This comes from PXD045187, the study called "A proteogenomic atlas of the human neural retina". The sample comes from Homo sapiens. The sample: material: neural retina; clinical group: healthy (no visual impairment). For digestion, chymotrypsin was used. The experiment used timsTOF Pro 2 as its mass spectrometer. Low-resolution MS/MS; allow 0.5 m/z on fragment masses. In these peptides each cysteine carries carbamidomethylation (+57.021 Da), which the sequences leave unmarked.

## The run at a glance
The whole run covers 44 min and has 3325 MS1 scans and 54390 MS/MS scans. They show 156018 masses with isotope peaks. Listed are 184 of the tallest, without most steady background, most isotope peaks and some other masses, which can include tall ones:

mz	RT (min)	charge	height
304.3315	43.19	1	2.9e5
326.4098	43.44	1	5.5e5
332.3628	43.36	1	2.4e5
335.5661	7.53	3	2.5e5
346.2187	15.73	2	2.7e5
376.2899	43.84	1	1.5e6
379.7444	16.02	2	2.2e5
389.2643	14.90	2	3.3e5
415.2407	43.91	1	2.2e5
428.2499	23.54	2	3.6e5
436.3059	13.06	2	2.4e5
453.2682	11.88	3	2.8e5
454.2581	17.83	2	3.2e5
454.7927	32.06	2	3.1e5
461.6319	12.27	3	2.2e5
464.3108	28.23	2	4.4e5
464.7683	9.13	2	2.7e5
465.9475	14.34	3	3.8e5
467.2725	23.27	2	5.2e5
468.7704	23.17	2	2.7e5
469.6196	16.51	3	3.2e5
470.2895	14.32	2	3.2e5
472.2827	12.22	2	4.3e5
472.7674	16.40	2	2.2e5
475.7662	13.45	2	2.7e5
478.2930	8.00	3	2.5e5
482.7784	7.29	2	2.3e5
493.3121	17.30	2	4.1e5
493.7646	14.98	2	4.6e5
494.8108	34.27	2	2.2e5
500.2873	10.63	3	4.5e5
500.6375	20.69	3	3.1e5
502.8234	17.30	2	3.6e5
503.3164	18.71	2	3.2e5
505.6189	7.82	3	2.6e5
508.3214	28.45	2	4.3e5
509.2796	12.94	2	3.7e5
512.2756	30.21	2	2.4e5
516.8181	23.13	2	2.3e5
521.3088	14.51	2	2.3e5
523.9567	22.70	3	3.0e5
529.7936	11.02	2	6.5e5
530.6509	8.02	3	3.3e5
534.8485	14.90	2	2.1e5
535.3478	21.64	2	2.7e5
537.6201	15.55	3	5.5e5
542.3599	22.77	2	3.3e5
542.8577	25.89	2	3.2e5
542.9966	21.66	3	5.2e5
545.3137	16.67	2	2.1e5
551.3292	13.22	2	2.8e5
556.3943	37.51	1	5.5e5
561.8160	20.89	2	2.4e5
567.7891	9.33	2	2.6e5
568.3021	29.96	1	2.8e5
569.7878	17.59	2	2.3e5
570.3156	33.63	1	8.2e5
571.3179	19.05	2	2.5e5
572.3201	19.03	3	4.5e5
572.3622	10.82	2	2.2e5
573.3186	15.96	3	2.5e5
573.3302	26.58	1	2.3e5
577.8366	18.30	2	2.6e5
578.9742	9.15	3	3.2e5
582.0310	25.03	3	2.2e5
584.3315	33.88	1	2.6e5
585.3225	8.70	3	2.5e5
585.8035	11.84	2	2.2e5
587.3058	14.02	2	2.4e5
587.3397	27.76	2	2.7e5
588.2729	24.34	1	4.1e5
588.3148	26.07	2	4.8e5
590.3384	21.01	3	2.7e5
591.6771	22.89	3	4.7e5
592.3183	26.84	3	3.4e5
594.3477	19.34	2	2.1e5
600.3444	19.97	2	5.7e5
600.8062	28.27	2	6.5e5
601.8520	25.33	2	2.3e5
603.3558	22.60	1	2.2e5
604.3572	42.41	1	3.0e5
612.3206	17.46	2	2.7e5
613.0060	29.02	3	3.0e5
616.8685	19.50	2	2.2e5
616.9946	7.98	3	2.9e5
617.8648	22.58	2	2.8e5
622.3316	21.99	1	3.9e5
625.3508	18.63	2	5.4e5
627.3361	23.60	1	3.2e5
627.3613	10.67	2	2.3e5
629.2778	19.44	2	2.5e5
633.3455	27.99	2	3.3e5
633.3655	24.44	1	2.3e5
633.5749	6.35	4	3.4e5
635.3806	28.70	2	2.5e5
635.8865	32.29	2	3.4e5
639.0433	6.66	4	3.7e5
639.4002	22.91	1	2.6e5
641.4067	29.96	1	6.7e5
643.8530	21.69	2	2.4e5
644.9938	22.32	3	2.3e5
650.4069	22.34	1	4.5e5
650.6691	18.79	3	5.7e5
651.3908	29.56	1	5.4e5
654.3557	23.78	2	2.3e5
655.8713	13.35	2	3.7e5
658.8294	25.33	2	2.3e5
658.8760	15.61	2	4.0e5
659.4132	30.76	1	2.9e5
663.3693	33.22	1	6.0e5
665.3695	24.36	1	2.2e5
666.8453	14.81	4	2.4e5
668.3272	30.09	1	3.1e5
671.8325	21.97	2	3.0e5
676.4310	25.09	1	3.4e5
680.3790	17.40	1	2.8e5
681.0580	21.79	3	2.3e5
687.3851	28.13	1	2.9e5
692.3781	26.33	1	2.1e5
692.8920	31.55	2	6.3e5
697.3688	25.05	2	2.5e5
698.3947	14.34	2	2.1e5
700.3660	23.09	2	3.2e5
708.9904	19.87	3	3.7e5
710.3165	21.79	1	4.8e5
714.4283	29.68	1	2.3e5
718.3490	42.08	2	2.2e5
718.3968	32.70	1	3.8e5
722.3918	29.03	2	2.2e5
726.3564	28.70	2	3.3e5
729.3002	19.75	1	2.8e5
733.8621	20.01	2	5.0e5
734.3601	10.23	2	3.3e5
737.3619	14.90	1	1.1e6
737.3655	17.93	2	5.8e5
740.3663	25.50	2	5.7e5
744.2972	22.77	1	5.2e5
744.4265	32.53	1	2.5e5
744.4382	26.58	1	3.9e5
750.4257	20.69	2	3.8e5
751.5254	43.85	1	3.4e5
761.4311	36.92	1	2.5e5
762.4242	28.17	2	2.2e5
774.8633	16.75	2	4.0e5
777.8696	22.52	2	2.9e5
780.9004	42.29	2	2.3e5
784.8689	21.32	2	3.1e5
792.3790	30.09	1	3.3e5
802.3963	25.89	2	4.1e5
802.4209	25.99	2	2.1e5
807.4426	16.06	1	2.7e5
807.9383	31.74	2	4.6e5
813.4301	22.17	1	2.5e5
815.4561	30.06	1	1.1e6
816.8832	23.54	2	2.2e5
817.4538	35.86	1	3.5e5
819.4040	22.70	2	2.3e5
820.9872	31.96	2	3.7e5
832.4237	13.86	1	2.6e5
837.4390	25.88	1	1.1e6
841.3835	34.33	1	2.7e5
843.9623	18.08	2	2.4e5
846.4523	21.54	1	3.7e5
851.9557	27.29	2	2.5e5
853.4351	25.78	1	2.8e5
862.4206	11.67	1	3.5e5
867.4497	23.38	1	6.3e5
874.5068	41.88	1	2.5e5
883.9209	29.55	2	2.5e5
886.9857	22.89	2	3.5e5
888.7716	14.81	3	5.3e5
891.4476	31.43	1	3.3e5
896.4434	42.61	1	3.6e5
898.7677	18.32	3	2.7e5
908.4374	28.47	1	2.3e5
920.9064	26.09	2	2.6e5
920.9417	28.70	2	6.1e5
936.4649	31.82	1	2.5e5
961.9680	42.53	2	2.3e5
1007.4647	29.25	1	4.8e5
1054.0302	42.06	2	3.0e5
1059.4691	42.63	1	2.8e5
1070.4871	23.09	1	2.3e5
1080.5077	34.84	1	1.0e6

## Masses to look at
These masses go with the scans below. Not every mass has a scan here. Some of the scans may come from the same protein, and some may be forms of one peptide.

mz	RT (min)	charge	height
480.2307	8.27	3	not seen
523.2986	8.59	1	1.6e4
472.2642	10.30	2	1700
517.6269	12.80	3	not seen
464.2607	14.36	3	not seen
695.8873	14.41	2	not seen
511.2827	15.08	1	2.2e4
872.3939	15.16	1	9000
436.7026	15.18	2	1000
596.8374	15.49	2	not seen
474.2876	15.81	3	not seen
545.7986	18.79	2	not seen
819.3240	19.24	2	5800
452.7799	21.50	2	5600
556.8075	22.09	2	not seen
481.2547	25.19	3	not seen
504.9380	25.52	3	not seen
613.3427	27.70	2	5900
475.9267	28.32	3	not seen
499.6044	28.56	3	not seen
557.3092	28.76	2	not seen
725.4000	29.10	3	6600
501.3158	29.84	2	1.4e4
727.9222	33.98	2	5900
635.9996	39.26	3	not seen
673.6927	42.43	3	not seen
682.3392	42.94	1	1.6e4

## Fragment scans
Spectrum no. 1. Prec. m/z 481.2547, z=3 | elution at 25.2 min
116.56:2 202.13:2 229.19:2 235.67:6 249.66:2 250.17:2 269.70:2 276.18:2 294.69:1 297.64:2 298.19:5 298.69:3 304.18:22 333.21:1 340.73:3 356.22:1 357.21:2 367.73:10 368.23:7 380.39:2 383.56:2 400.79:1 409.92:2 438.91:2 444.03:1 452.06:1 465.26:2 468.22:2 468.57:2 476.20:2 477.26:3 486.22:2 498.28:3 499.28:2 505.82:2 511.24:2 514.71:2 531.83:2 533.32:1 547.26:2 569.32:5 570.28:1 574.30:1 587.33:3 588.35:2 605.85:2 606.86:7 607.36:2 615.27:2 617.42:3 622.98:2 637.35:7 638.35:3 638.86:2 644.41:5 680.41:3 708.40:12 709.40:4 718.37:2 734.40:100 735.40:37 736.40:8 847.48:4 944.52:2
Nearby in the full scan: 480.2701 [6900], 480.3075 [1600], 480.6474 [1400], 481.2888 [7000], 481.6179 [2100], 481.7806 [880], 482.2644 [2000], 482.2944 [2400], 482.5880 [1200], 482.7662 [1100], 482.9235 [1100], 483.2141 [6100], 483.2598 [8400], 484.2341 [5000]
Fragment assignments:
- 637.35: y5
- 734.40: y6 +P
- 367.73: y6^2+
- 847.48: y7 +L
- 304.18: b2 +RM[Oxidation]
- 498.28: b4 +PP
- 249.66: b4^2+
- 298.19: b5^2+ +P
- 708.40: b6 +L
- 531.83: b9^2+ +PTR
- 638.86: b11^2+ +VD
- 638.35: y5 13C
- 709.40: b6 13C
- 735.40: y6 13C
Peptide call: RM[Oxidation]PPPLPTRVDF
Confidence: 0.90
Lower-ranked matches: none
From: Glial fibrillary acidic protein (GFAP, P14136)

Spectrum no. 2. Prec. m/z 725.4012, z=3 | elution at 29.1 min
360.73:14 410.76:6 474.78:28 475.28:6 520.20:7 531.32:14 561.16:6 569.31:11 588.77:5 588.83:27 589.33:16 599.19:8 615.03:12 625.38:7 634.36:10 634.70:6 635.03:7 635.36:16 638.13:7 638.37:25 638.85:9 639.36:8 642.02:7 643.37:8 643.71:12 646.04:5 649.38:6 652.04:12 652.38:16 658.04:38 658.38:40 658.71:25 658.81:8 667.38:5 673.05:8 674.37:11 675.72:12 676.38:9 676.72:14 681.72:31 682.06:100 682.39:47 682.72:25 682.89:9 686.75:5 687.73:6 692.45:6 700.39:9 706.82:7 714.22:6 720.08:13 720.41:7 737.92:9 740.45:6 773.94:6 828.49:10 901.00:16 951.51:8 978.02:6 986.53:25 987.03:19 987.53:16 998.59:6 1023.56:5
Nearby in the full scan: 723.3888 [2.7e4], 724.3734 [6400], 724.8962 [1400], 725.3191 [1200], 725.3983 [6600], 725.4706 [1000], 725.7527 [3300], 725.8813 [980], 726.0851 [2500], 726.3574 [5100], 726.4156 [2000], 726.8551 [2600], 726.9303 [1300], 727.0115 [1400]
Fragment assignments:
- 700.39: y7
- 828.49: y8 +K
- 998.59: y10 +VA
- 720.41: b6
- 360.73: b6^2+
- 474.78: b8^2+ +VE
- 588.83: b10^2+ +LD
- 638.37: b11^2+ +V
- 737.92: b13^2+ +AK
- 951.51: b17^2+
- 986.53: b18^2+ +A
- 658.38: b18^3+
- 682.06: b19^3+ +A
- 531.32: b9^2+ or y15^3+
Peptide call: ARQQVHVELDVAKPDLTAAL
Confidence: 0.90
Lower-ranked matches: none
From: Glial fibrillary acidic protein (GFAP, P14136)

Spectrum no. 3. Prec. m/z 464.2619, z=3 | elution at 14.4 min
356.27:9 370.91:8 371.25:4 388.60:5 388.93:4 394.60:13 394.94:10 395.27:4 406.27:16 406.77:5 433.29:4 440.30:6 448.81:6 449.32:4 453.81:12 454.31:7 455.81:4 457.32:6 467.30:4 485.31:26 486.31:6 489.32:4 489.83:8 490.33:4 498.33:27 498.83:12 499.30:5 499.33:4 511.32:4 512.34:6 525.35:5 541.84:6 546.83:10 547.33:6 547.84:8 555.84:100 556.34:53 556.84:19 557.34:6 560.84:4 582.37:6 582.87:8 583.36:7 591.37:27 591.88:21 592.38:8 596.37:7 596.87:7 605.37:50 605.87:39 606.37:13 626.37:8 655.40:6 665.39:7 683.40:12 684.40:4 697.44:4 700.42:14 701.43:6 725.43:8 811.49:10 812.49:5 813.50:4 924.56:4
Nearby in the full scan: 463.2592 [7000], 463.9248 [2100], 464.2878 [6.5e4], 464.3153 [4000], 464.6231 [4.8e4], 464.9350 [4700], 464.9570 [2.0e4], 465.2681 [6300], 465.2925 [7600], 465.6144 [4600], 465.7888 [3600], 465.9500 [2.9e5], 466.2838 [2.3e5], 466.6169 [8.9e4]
Fragment assignments:
- 356.27: b3 +RAK
- 485.31: b4 +E
- 683.40: b6 +PT
- 811.49: b7 +K
- 406.27: b7^2+
- 924.56: b8 +L
- 498.33: b9^2+ +A
- 555.84: b10^2+ +D
- 605.37: b11^2+ +V
- 546.83: b10-H2O^2+
- 453.81: y8^2+ or b8-H2O^2+
- 486.31: b4 13C
- 684.40: b6 13C
- 812.49: b7 13C
Peptide call: RAKEPTKLADVY
Confidence: 0.99
Lower-ranked matches: none
From: Glial fibrillary acidic protein (GFAP, P14136)

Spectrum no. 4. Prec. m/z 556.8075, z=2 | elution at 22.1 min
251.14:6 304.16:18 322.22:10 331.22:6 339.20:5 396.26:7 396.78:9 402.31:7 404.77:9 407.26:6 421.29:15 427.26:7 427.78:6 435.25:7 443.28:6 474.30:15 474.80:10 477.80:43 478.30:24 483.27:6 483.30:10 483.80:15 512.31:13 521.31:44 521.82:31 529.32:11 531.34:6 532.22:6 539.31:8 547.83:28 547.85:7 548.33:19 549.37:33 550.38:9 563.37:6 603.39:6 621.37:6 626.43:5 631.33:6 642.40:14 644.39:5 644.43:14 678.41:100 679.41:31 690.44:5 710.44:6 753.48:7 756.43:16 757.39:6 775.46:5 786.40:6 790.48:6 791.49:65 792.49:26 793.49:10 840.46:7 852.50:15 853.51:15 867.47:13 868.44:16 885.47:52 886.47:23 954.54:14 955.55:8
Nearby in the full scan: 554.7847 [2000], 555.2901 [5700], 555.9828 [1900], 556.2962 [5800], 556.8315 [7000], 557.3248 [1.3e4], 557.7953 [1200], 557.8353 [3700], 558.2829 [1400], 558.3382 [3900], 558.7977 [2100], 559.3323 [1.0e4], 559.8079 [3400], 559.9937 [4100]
Fragment assignments:
- 421.29: y3 +VRF
- 549.37: y4 +K
- 678.41: y5 +E
- 791.49: y6 +I
- 954.54: y7 +Y
- 477.80: y7^2+
- 521.31: y8^2+ +S
- 435.25: b4
- 474.30: b8^2+
- 531.34: y4-H2O
- 407.26: a4
- 304.16: b3-H2O or y2-H2O
- 322.22: y2 or b3
- 547.83: prec-H2O^2+
- 550.38: y4 13C
- 679.41: y5 13C
- 792.49: y6 13C
- 955.55: y7 13C
Peptide call: ASYIEKVRF
Confidence: 0.99
Lower-ranked matches: none
From: Glial fibrillary acidic protein (GFAP, P14136)

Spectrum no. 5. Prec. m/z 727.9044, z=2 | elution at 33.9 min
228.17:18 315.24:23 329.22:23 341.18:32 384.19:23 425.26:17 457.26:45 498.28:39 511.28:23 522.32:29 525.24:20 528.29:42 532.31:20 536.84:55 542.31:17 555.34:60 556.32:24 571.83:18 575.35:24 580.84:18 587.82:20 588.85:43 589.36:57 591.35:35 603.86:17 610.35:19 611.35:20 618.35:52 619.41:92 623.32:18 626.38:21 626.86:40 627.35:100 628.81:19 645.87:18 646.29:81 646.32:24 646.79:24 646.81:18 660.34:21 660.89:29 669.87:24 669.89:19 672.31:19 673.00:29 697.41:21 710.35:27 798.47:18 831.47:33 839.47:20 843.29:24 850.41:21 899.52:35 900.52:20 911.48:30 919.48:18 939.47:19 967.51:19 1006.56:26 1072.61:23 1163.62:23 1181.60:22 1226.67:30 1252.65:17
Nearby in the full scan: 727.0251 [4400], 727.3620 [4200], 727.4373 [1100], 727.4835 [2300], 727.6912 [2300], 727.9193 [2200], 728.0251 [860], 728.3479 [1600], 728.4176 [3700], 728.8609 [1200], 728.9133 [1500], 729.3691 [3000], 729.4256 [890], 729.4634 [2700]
Fragment assignments:
- 899.52: y9
- 1226.67: y12 +LDV
- 457.26: b4
- 556.32: b5 +V
- 627.35: b6 +A
- 967.51: b9 +KPD
- 1181.60: b11 +LT
- 591.35: b11^2+
- 1252.65: b12 +A
- 626.86: b12^2+
- 1163.62: b11-H2O
- 528.29: a5
- 939.47: a9
- 900.52: y9 13C
Peptide call: VELDVAKPDLTAAL
Confidence: 0.99
Lower-ranked matches: none
From: Glial fibrillary acidic protein (GFAP, P14136)

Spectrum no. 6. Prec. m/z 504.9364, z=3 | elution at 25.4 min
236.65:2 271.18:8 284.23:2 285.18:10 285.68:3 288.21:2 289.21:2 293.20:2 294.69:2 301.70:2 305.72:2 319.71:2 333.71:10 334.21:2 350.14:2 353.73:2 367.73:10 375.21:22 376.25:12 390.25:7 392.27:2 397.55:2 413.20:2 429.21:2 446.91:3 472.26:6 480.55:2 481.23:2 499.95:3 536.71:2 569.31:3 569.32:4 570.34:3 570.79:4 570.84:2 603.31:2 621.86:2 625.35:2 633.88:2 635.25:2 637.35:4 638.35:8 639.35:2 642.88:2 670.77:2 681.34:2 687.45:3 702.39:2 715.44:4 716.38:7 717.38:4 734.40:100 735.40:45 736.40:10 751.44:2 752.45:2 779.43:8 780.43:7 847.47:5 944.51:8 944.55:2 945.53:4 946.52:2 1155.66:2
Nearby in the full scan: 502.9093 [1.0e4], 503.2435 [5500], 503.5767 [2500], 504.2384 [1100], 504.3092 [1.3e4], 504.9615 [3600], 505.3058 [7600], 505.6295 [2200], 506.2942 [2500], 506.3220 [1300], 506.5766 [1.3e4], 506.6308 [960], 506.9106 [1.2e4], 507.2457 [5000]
Against scan 1, the neutral mass is about 71.05 Da heavier. Recurring here: that scan's y5, y6, y6^2+ and y7. Moved by the same mass, divided by the ion's charge: scan 1's b2 to 375.21 (b3 here), b4 to 569.32 (b5 here), b4^2+ to 285.18 (b5^2+ here), b5^2+ to 333.71 (b6^2+ here), b6 to 779.43 (b7 here).
Fragment assignments:
- 637.35: y5
- 734.40: y6 +P
- 367.73: y6^2+
- 847.47: y7 +L
- 944.51: y8 +P
- 375.21: b3 +ARM[Oxidation]
- 472.26: b4 +P
- 569.32: b5 +P
- 285.18: b5^2+
- 333.71: b6^2+ +P
- 779.43: b7 +L
- 390.25: b7^2+
- 716.38: y6-H2O
- 735.40: y6 13C
Peptide call: ARM[Oxidation]PPPLPTRVDF
Confidence: 0.99
Lower-ranked matches: none
From: Glial fibrillary acidic protein (GFAP, P14136)

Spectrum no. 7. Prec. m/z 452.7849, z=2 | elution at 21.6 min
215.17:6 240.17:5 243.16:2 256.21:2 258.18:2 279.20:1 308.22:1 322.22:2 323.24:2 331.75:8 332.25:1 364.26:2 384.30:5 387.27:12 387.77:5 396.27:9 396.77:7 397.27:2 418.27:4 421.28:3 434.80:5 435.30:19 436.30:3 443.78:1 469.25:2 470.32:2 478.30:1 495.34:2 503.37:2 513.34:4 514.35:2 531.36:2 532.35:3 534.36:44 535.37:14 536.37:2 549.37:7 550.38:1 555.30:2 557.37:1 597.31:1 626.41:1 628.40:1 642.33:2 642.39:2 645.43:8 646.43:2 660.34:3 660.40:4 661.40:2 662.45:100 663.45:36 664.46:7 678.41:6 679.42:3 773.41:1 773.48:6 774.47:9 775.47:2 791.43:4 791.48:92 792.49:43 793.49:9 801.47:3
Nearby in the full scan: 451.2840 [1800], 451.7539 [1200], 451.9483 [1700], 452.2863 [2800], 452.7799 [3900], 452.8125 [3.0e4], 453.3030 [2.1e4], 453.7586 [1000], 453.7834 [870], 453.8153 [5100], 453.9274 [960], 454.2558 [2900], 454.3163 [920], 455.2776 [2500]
Fragment assignments:
- 435.30: y3 +RFL
- 534.36: y4 +V
- 662.45: y5 +K
- 331.75: y5^2+
- 791.48: y6 +E
- 396.27: y6^2+
- 470.32: b4
- 418.27: y3-NH3
- 645.43: y5-NH3
- 774.47: y6-NH3
- 215.17: a2
- 387.27: b6^2+ or y6-H2O^2+
- 436.30: y3 13C
- 535.37: y4 13C
- 646.43: y5-NH3 13C
- 663.45: y5 13C
- 775.47: y6-NH3 13C
- 792.49: y6 13C
Peptide call: IEKVRFL
Confidence: 0.99
Lower-ranked matches: none
From: Glial fibrillary acidic protein (GFAP, P14136) (or a close relative)

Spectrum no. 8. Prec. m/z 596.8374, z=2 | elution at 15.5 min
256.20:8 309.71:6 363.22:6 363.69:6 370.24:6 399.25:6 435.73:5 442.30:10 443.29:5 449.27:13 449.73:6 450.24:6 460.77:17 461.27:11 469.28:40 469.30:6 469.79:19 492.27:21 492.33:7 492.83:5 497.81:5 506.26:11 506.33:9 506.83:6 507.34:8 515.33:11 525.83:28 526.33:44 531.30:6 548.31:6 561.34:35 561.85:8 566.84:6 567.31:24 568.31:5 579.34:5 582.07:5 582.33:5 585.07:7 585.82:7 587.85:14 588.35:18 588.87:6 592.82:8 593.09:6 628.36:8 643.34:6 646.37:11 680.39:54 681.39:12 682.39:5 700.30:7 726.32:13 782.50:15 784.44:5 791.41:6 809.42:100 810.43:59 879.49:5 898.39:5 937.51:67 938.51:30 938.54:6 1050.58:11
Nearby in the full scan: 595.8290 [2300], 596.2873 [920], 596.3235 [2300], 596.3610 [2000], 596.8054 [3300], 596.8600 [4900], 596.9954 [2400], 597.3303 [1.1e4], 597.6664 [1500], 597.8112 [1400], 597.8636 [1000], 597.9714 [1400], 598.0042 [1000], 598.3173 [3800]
Fragment assignments:
- 567.31: y4
- 680.39: y5 +I
- 809.42: y6 +E
- 937.51: y7 +K
- 469.28: y7^2+
- 1050.58: y8 +L
- 525.83: y8^2+
- 561.34: y9^2+ +A
- 256.20: b3 +AAL
- 782.50: b7
- 442.30: b8^2+ +T
- 506.26: b9^2+ +Q
- 791.41: y6-H2O
- 587.85: prec-H2O^2+
- 568.31: y4 13C
- 681.39: y5 13C
- 810.43: y6 13C
- 938.51: y7 13C
Peptide call: AALKEIRTQY
Confidence: 0.99
Lower-ranked matches: none
From: Glial fibrillary acidic protein (GFAP, P14136)

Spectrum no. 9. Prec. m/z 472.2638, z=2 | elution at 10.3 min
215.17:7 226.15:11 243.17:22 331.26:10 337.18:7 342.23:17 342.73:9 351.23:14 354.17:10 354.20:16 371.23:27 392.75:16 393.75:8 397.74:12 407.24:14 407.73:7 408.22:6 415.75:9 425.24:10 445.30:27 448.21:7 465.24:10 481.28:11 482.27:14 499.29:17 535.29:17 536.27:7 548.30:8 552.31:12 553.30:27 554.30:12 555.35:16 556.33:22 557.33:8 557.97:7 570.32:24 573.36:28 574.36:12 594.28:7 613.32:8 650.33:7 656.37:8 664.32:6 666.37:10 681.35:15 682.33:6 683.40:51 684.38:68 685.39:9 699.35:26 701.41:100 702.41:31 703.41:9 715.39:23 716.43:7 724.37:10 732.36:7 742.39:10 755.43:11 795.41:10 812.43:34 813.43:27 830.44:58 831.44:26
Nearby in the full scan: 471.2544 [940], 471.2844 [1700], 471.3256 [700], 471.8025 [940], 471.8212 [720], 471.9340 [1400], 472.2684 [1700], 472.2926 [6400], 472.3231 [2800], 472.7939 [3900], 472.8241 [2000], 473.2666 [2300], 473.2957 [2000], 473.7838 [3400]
Fragment assignments:
- 331.26: y3 +KAL
- 445.30: y4 +N
- 573.36: y5 +Q
- 701.41: y6 +Q
- 351.23: y6^2+
- 830.44: y7 +E
- 415.75: y7^2+
- 243.17: b2 +LE
- 371.23: b3 +Q
- 499.29: b4 +Q
- 613.32: b5 +N
- 812.43: b7 +KA
- 556.33: y5-NH3
- 684.38: y6-NH3
- 354.20: b3-NH3
- 481.28: b4-H2O
- 482.27: b4-NH3
- 724.37: b6-NH3
- 795.41: b7-NH3
- 215.17: a2
- 557.33: y5-NH3 13C
- 574.36: y5 13C
- 685.39: y6-NH3 13C
- 702.41: y6 13C
- 831.44: y7 13C
Peptide call: LEQQNKAL
Confidence: 0.99
Lower-ranked matches: none
From: Glial fibrillary acidic protein (GFAP, P14136)

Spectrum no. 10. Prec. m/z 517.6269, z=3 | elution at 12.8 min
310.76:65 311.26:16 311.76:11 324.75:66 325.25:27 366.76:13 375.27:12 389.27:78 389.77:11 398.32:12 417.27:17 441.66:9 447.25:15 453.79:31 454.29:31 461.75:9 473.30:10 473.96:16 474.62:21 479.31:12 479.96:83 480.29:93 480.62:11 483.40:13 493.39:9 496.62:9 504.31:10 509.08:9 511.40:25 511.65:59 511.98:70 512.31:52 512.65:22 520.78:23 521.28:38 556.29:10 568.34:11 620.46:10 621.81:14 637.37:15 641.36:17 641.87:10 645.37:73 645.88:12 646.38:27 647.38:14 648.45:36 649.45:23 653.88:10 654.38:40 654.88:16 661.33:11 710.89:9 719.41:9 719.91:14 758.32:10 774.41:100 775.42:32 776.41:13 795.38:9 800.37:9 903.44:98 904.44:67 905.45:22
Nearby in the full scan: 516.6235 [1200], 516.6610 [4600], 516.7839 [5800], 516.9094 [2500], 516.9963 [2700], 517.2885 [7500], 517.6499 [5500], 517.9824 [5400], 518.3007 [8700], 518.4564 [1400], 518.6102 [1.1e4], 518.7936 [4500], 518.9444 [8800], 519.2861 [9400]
Fragment assignments:
- 417.27: y3 +REL
- 645.37: y5 +EV
- 774.41: y6 +E
- 903.44: y7 +E
- 520.78: y8^2+ +H
- 641.36: y10^2+ +KI
- 719.41: y11^2+ +R
- 480.29: y11^3+
- 398.32: b3 +LRK
- 511.40: b4 +I
- 648.45: b5 +H
- 324.75: b5^2+
- 389.27: b6^2+ +E
- 453.79: b7^2+ +E
- 645.88: b10^2+ +EVR
- 493.39: b4-H2O
- 483.40: a4
- 620.46: a5
- 511.98: prec-H2O^3+
- 775.42: y6 13C
- 904.44: y7 13C
Peptide call: LRKIHEEEVREL
Confidence: 0.99
Lower-ranked matches: none
From: Glial fibrillary acidic protein (GFAP, P14136)

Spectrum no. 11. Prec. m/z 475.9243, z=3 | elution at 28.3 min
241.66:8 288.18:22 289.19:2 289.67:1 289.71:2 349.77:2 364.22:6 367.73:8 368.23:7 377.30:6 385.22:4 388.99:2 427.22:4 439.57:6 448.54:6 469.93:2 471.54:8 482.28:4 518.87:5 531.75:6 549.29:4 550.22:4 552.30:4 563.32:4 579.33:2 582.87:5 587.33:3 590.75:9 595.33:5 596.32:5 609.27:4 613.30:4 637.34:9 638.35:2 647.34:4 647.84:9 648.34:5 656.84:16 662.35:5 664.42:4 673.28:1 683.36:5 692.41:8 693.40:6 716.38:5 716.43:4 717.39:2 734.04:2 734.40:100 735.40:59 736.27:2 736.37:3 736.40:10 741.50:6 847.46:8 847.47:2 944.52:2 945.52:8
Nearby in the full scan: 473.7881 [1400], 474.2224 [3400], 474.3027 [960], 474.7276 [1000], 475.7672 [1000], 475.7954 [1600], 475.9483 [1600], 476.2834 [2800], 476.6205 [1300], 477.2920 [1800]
Against scan 1, the neutral mass is about 15.99 Da lighter. The peaks in common include that scan's y5, y6, y6^2+ and y7. Shifted by that mass, divided by the ion's charge: that scan's b2 to 288.18, b4 to 482.28, b4^2+ to 241.66, b6 to 692.41.
Fragment assignments:
- 637.34: y5
- 734.40: y6 +P
- 367.73: y6^2+
- 847.46: y7 +L
- 944.52: y8 +P
- 288.18: b2 +RM
- 385.22: b3 +P
- 482.28: b4 +P
- 241.66: b4^2+
- 579.33: b5 +P
- 692.41: b6 +L
- 716.38: y6-H2O
- 638.35: y5 13C
- 735.40: y6 13C
Peptide call: RMPPPLPTRVDF
Confidence: 0.99
Lower-ranked matches: none
From: Glial fibrillary acidic protein (GFAP, P14136)

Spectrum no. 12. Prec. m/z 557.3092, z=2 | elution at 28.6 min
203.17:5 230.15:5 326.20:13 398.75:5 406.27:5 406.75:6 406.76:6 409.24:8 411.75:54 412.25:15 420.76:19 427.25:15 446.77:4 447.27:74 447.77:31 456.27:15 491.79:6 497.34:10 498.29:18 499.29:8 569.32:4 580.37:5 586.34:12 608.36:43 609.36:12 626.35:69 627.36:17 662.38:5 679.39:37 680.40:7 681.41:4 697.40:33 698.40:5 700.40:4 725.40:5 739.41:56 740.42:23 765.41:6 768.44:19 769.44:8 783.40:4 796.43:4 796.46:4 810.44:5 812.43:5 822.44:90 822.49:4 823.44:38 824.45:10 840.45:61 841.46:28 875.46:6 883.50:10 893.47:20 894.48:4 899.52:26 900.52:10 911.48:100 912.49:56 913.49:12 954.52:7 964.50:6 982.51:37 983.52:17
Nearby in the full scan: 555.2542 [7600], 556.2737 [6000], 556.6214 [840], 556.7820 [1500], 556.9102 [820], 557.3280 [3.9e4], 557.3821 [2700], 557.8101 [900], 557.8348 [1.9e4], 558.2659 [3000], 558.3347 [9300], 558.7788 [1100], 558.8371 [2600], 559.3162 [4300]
Against scan 5, this peptide measures about 341.19 Da lighter. Recurring here: scan 5's y9. Shifted by that mass, divided by the ion's charge: that scan's b9 to 626.35 (b6 here), b11 to 840.45 (b8 here), b11^2+ to 420.76 (b8^2+ here), b12 to 911.48 (b9 here), b12^2+ to 456.27 (b9^2+ here).
Fragment assignments:
- 203.17: y2 +AL
- 700.40: y7
- 899.52: y9 +AK
- 626.35: b6
- 739.41: b7 +L
- 840.45: b8 +T
- 420.76: b8^2+
- 911.48: b9 +A
- 456.27: b9^2+
- 982.51: b10 +A
- 810.44: y8-H2O
- 822.44: b8-H2O
- 893.47: b9-H2O
- 964.50: b10-H2O
- 812.43: a8
- 883.50: a9
- 954.52: a10
- 627.36: b6 13C
- 740.42: b7 13C
- 841.46: b8 13C
- 900.52: y9 13C
- 912.49: b9 13C
- 983.52: b10 13C
Peptide call: DVAKPDLTAAL
Confidence: 0.99
Lower-ranked matches: none
From: Glial fibrillary acidic protein (GFAP, P14136)

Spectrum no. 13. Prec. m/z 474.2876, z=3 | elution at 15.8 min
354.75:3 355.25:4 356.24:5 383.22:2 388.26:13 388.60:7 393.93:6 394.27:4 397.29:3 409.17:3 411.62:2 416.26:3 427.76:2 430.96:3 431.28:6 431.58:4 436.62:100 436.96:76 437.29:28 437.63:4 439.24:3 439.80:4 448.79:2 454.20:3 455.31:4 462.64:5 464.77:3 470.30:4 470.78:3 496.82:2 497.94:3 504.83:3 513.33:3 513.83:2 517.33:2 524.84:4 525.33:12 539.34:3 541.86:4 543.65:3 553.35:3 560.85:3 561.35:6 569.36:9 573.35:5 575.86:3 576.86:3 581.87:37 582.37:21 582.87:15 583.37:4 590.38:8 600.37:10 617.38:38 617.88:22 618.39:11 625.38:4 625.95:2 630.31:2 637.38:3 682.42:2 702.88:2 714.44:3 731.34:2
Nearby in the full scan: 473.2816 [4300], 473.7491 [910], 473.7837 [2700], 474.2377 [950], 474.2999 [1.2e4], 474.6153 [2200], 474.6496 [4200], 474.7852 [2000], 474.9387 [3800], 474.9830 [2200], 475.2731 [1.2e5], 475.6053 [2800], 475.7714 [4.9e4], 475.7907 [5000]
Fragment assignments:
- 600.37: y6
- 525.33: y5-H2O
- 582.37: y6-H2O
Peptide call: GLAPGRRLGPGTRL
Confidence: 0.99
Lower-ranked matches: none
From: Glial fibrillary acidic protein (GFAP, P14136)

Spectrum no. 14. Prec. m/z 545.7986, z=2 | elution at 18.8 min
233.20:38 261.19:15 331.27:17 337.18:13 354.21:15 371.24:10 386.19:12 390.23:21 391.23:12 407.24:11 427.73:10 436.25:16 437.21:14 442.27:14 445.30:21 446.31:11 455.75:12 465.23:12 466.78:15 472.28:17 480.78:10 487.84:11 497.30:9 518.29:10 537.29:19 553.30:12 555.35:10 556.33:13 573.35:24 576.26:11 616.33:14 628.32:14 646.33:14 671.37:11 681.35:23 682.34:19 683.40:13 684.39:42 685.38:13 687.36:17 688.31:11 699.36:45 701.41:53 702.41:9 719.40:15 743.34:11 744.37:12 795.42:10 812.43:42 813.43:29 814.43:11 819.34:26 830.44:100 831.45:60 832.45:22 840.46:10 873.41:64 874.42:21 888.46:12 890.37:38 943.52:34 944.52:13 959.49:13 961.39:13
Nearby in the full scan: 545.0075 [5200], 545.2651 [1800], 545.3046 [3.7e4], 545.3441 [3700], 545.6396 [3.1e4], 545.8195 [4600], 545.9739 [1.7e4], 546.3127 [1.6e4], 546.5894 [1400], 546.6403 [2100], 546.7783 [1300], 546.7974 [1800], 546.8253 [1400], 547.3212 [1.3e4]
Relative to scan 9, the neutral mass is about 147.07 Da heavier. Recurring here: that scan's y3, y4, y5, y6 and y7. Shifted by that mass: that scan's b2 to 390.23 (b3 here), b3 to 518.29 (b4 here), b4 to 646.33 (b5 here), b7 to 959.49 (b8 here).
Fragment assignments:
- 331.27: y3 +KAL
- 445.30: y4 +N
- 573.35: y5 +Q
- 701.41: y6 +Q
- 830.44: y7 +E
- 943.52: y8 +L
- 472.28: y8^2+
- 261.19: b2 +FL
- 390.23: b3 +E
- 518.29: b4 +Q
- 646.33: b5 +Q
- 888.46: b7 +NK
- 959.49: b8 +A
- 556.33: y5-NH3
- 684.39: y6-NH3
- 628.32: b5-H2O
- 743.34: b6-NH3
- 233.20: a2
- 685.38: y6-NH3 13C
- 702.41: y6 13C
- 831.45: y7 13C
- 944.52: y8 13C
Peptide call: FLEQQNKAL
Confidence: 0.99
Lower-ranked matches: none
From: Glial fibrillary acidic protein (GFAP, P14136)

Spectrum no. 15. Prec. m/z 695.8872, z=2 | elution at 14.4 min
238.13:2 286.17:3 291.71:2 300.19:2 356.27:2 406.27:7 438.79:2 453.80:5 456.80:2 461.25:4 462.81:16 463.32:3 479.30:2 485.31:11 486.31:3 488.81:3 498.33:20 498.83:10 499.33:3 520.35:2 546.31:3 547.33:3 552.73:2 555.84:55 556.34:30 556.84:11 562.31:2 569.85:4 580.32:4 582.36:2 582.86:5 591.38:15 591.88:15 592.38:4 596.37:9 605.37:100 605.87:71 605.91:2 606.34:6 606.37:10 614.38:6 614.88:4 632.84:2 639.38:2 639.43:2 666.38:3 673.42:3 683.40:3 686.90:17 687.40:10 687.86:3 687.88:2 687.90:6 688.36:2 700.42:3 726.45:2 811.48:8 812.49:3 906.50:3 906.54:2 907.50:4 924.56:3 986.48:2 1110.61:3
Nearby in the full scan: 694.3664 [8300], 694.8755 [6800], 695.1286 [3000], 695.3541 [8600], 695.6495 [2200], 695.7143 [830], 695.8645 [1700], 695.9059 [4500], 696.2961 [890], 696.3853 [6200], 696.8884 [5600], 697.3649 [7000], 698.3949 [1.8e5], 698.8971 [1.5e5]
The same neutral mass as scan 3, at another charge and at about the same time. Recurring here: scan 3's b3, b4, b6, b7, b8, b9^2+, b10^2+ and b11^2+.
Fragment assignments:
- 580.32: y5
- 356.27: b3 +RAK
- 485.31: b4 +E
- 582.36: b5 +P
- 683.40: b6 +T
- 811.48: b7 +K
- 924.56: b8 +L
- 462.81: b8^2+
- 498.33: b9^2+ +A
- 1110.61: b10 +D
- 555.84: b10^2+
- 605.37: b11^2+ +V
- 562.31: y5-H2O
- 666.38: b6-NH3
- 907.50: b8-NH3
- 596.37: b11-H2O^2+
- 686.90: prec-H2O^2+
- 486.31: b4 13C
- 812.49: b7 13C
Peptide call: RAKEPTKLADVY
Confidence: 0.99
Lower-ranked matches: none
From: Glial fibrillary acidic protein (GFAP, P14136)

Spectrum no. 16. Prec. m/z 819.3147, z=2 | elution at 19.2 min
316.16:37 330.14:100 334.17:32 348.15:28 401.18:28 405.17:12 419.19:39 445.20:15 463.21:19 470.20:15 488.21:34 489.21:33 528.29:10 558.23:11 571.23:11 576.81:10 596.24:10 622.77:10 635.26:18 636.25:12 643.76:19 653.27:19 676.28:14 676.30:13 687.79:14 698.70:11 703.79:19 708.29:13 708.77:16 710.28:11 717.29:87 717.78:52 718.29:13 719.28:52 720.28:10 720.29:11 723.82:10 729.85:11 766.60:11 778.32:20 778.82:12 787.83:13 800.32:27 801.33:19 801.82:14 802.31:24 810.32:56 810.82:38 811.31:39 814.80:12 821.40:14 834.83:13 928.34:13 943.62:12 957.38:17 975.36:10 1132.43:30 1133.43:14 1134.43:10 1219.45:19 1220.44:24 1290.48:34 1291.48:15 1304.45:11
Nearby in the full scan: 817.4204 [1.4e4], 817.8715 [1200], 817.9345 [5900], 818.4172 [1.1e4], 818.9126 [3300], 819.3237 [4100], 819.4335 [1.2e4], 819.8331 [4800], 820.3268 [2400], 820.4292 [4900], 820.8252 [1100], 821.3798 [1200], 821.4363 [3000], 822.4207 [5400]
Fragment assignments:
- 334.17: y2 +EW
- 463.21: y3 +E
- 800.32: y6 +HEA
- 1132.43: y9 +SNM
- 1219.45: y10 +S
- 1290.48: y11 +A
- 719.28: y12^2+ +M[Oxidation]
- 348.15: b3 +EAM[Oxidation]
- 419.19: b4 +A
- 975.36: b9
- 1304.45: b12 +EAE
- 717.29: b13^2+ +E
- 316.16: y2-H2O
- 445.20: y3-H2O
- 330.14: b3-H2O
- 401.18: b4-H2O
- 957.38: b9-H2O
- 488.21: b5-H2O or b9^2+
- 810.32: prec-H2O^2+
- 1133.43: y9 13C
- 1291.48: y11 13C
Peptide call: EAM[Oxidation]ASSNMHEAEEW
Confidence: 0.99
Lower-ranked matches: none
From: Glial fibrillary acidic protein (GFAP, P14136)

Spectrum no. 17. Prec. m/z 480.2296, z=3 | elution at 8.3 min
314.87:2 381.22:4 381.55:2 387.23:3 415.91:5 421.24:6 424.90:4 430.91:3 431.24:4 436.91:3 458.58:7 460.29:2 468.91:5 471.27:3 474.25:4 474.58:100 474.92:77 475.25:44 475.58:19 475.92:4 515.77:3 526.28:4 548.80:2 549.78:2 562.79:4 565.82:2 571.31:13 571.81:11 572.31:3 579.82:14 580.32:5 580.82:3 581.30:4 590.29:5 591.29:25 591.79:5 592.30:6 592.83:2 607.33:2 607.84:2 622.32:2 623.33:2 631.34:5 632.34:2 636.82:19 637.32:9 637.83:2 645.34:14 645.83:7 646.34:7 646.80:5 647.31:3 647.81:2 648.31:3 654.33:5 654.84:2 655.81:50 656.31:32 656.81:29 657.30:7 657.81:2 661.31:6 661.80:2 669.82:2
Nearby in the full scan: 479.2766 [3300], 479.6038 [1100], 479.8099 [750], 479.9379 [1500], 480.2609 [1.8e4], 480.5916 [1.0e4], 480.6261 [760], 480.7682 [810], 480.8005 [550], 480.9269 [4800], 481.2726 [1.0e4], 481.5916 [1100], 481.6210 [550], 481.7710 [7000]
Fragment assignments:
- 637.32: y5
- 591.29: y10^2+
- 655.81: y11^2+ +E
- 579.82: b10^2+
- 645.34: b11^2+ +M
- 474.58: prec-H2O^3+
Peptide call: KETRASERAEMM
Confidence: 0.99
Lower-ranked matches: none
From: Glial fibrillary acidic protein (GFAP, P14136)

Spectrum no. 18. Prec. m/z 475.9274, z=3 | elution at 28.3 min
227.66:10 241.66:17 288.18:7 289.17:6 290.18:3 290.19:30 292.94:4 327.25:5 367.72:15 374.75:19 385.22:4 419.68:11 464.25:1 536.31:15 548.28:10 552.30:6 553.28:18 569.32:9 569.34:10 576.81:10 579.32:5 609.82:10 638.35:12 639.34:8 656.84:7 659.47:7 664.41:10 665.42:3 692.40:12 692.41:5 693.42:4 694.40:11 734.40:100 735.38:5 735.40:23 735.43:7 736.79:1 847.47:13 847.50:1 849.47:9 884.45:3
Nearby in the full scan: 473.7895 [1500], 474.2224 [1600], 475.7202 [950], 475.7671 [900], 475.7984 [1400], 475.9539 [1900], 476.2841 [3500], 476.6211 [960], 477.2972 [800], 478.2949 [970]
Same precursor as scan 11 and at about the same time. Shared peaks include that scan's b2, b3, b4^2+, b5, b6, y6, y6^2+ and y7.
Fragment assignments:
- 536.31: y4
- 734.40: y6 +PT
- 367.72: y6^2+
- 847.47: y7 +L
- 288.18: b2 +RM
- 385.22: b3 +P
- 241.66: b4^2+ +P
- 579.32: b5 +P
- 290.19: b5^2+
- 692.40: b6 +L
- 464.25: b4-H2O
- 735.38: y6 13C
Peptide call: RMPPPLPTRVDF
Confidence: 0.99
Lower-ranked matches: none
From: Glial fibrillary acidic protein (GFAP, P14136)

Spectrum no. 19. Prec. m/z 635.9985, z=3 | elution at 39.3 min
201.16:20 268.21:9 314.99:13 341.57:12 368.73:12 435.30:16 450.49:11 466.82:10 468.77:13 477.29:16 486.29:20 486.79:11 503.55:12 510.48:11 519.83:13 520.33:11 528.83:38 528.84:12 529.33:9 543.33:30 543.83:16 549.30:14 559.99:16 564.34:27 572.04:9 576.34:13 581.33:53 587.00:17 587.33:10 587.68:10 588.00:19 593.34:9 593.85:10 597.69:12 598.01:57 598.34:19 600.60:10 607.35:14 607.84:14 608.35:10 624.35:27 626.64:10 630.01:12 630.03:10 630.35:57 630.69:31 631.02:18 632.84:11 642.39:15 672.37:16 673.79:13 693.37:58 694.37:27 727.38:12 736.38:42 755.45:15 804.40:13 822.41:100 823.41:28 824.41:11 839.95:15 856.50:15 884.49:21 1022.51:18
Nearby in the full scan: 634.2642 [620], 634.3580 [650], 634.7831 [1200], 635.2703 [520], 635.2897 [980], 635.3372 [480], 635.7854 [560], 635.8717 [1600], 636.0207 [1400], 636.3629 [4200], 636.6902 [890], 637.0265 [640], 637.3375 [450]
Fragment assignments:
- 435.30: y3 +IRF
- 564.34: y4 +E
- 693.37: y5 +E
- 822.41: y6 +E
- 1022.51: y8 +SL
- 576.34: y9^2+ +E
- 632.84: y10^2+ +I
- 598.01: y14^3+
- 642.39: b5
- 755.45: b6 +I
- 884.49: b7 +E
- 607.35: b10^2+ +SLE
- 736.38: b12^2+ +EE
- 581.33: b14^3+ +IR
- 804.40: y6-H2O
- 477.29: b8-H2O^2+
- 201.16: a2
- 486.29: b8^2+ or a4
- 630.35: prec-H2O^3+
- 694.37: y5 13C
- 823.41: y6 13C
Peptide call: DLERKIESLEEEIRF
Confidence: 0.99
Lower-ranked matches: none
From: Glial fibrillary acidic protein (GFAP, P14136)

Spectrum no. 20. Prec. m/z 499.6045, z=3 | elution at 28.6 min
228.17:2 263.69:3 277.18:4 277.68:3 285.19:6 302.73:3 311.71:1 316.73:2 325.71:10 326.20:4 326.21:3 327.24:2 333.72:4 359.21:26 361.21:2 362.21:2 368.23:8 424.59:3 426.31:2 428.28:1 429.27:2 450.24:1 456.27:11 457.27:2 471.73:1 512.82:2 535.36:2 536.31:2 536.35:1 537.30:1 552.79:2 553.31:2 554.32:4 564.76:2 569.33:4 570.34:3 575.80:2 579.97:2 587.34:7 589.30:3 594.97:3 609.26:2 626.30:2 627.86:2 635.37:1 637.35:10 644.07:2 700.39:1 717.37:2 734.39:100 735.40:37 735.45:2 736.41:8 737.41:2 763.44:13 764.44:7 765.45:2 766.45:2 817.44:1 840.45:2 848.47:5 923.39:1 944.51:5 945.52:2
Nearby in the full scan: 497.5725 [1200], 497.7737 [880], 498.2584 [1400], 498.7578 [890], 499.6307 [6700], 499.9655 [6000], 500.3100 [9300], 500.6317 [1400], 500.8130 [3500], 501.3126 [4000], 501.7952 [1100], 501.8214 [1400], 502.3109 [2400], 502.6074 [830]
Relative to scan 6, the neutral mass is about 16.00 Da lighter. Shared peaks include scan 6's y5, y6 and y8. Shifted by that mass, divided by the ion's charge: that scan's b3 to 359.21, b4 to 456.27, b5 to 553.31, b5^2+ to 277.18, b6^2+ to 325.71.
Fragment assignments:
- 637.35: y5
- 734.39: y6 +P
- 944.51: y8 +PL
- 359.21: b3 +ARM
- 456.27: b4 +P
- 553.31: b5 +P
- 277.18: b5^2+
- 325.71: b6^2+ +P
- 763.44: b7 +L
- 316.73: b6-H2O^2+
- 457.27: b4 13C
- 735.40: y6 13C
- 764.44: b7 13C
- 945.52: y8 13C
Peptide call: ARMPPPLPTRVDF
Confidence: 0.99
Lower-ranked matches: none
From: Glial fibrillary acidic protein (GFAP, P14136)

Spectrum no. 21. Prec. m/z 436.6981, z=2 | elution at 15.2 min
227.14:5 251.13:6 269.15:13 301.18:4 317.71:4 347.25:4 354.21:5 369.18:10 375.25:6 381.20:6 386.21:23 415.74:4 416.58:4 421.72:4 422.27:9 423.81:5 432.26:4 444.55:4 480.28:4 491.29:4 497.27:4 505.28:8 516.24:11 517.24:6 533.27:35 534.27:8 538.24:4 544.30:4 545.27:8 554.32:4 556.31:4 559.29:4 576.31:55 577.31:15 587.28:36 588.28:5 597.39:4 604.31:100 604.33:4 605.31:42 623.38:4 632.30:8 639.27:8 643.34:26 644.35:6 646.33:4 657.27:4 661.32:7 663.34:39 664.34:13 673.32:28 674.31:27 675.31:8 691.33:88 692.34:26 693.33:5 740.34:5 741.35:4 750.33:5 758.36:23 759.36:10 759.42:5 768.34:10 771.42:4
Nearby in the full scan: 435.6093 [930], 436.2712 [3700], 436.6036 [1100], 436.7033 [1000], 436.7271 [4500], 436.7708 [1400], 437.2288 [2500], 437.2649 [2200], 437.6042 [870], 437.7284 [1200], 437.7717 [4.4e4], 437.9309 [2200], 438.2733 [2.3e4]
Fragment assignments:
- 269.15: y2 +SY
- 643.34: y5 +RFA
- 758.36: y6 +D
- 386.21: b3 +NDR
- 533.27: b4 +F
- 604.31: b5 +A
- 691.33: b6 +S
- 251.13: y2-H2O
- 740.34: y6-H2O
- 369.18: b3-NH3
- 516.24: b4-NH3
- 587.28: b5-NH3
- 673.32: b6-H2O
- 505.28: a4
- 534.27: b4 13C
- 588.28: b5-NH3 13C
- 644.35: y5 13C
- 692.34: b6 13C
- 759.36: y6 13C
Peptide call: NDRFASY
Confidence: 0.99
Lower-ranked matches: none
From: Glial fibrillary acidic protein (GFAP, P14136)

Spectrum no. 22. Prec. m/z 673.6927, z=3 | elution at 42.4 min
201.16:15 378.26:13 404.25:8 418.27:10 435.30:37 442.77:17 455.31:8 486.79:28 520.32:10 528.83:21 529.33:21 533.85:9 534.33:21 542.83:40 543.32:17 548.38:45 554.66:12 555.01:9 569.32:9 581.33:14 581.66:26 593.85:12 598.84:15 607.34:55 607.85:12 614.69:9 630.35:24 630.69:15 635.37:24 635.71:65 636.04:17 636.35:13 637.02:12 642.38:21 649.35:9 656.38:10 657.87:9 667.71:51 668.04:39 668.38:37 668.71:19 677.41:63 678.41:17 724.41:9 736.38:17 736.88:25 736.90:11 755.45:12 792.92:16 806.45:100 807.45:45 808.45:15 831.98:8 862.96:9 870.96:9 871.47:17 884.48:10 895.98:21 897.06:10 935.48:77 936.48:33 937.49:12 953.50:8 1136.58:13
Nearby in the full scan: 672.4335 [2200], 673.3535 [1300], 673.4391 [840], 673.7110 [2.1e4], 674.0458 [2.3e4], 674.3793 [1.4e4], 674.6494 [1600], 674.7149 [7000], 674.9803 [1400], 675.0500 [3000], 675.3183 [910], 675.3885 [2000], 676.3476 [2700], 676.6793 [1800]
Against scan 19, the neutral mass is about 113.08 Da heavier. Recurring here: scan 19's b5, b6, b7, b10^2+ and b12^2+. Shifted by that mass, divided by the ion's charge: that scan's y3 to 548.38 (y4 here), y4 to 677.41 (y5 here), y5 to 806.45 (y6 here), y6 to 935.48 (y7 here), y14^3+ to 635.71 (y15^3+ here).
Fragment assignments:
- 435.30: y3 +RFL
- 548.38: y4 +I
- 677.41: y5 +E
- 806.45: y6 +E
- 935.48: y7 +E
- 895.98: y14^2+
- 635.71: y15^3+ +L
- 642.38: b5
- 755.45: b6 +I
- 378.26: b6^2+
- 884.48: b7 +E
- 442.77: b7^2+
- 542.83: b9^2+ +SL
- 607.34: b10^2+ +E
- 736.38: b12^2+ +EE
- 792.92: b13^2+ +I
- 870.96: b14^2+ +R
- 418.27: y3-NH3
- 953.50: b8-H2O
- 533.85: b9-H2O^2+
- 201.16: a2
- 667.71: prec-H2O^3+
- 678.41: y5 13C
- 807.45: y6 13C
- 936.48: y7 13C
Peptide call: DLERKIESLEEEIRFL
Confidence: 0.99
Lower-ranked matches: none
From: Glial fibrillary acidic protein (GFAP, P14136)

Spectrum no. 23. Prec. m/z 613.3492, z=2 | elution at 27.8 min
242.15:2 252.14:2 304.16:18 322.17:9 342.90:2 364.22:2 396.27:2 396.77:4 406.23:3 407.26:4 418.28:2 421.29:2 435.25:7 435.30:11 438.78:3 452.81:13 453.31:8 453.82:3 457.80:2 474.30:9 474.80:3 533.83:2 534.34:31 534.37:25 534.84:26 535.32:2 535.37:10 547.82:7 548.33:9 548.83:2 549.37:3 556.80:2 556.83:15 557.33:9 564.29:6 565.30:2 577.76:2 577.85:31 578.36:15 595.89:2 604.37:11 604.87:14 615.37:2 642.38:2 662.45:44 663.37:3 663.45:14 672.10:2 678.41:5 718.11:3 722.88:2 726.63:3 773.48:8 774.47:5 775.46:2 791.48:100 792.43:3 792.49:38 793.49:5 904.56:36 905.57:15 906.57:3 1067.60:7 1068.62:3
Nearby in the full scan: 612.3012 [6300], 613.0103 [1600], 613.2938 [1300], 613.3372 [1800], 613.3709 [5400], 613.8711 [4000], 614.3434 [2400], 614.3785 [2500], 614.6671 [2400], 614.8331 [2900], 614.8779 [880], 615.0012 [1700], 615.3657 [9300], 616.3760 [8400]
Relative to scan 4, the neutral mass is about 113.08 Da heavier. Shared peaks include that scan's b8^2+. Shifted by that mass: that scan's y3 to 534.34 (y4 here), y4 to 662.45 (y5 here), y5 to 791.48 (y6 here), y6 to 904.56 (y7 here), y7 to 1067.60 (y8 here).
Fragment assignments:
- 534.34: y4
- 662.45: y5 +K
- 791.48: y6 +E
- 904.56: y7 +I
- 452.81: y7^2+
- 1067.60: y8 +Y
- 577.85: y9^2+ +S
- 322.17: b3 +ASY
- 564.29: b5 +IE
- 474.30: b8^2+ +KVR
- 418.28: y3-NH3
- 304.16: b3-H2O
- 407.26: a4
- 435.30: y3 or b4
- 604.37: prec-H2O^2+
- 565.30: b5 13C
- 663.37: y5 13C
- 792.43: y6 13C
- 905.57: y7 13C
- 1068.62: y8 13C
Peptide call: ASYIEKVRFL
Confidence: 0.99
Lower-ranked matches: none
From: Glial fibrillary acidic protein (GFAP, P14136)

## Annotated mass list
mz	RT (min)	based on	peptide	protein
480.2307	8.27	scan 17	KETRASERAEMM	GFAP
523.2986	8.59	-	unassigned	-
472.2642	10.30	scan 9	LEQQNKAL	GFAP
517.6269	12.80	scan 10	LRKIHEEEVREL	GFAP
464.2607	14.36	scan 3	RAKEPTKLADVY	GFAP
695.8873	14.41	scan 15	RAKEPTKLADVY	GFAP
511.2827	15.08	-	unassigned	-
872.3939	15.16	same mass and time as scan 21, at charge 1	NDRFASY	GFAP
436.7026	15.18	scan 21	NDRFASY	GFAP
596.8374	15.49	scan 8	AALKEIRTQY	GFAP
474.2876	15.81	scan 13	GLAPGRRLGPGTRL	GFAP
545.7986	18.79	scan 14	FLEQQNKAL	GFAP
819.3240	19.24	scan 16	EAM[Oxidation]ASSNMHEAEEW	GFAP
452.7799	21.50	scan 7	IEKVRFL	GFAP (or a close relative)
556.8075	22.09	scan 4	ASYIEKVRF	GFAP
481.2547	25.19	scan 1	RM[Oxidation]PPPLPTRVDF	GFAP
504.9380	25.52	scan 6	ARM[Oxidation]PPPLPTRVDF	GFAP
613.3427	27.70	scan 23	ASYIEKVRFL	GFAP
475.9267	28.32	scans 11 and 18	RMPPPLPTRVDF	GFAP
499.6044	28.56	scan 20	ARMPPPLPTRVDF	GFAP
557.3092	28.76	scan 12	DVAKPDLTAAL	GFAP
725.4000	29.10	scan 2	ARQQVHVELDVAKPDLTAAL	GFAP
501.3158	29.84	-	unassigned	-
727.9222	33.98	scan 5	VELDVAKPDLTAAL	GFAP
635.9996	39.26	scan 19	DLERKIESLEEEIRF	GFAP
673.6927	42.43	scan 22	DLERKIESLEEEIRFL	GFAP
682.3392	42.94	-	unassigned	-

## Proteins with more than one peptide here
- Scans 1, 2, 3, 4, 5, 6, 7, 8, 9, 10, 11, 12, 13, 14, 15, 16, 17, 18, 19, 20, 21, 22 and 23: 19 peptides of Glial fibrillary acidic protein (GFAP, P14136). These scans cover residues 24-37, 40-52, 63-74, 77-97, 105-116, 185-211 and 216-256 of its 432 residues. 1 of the peptides could also come from a close relative.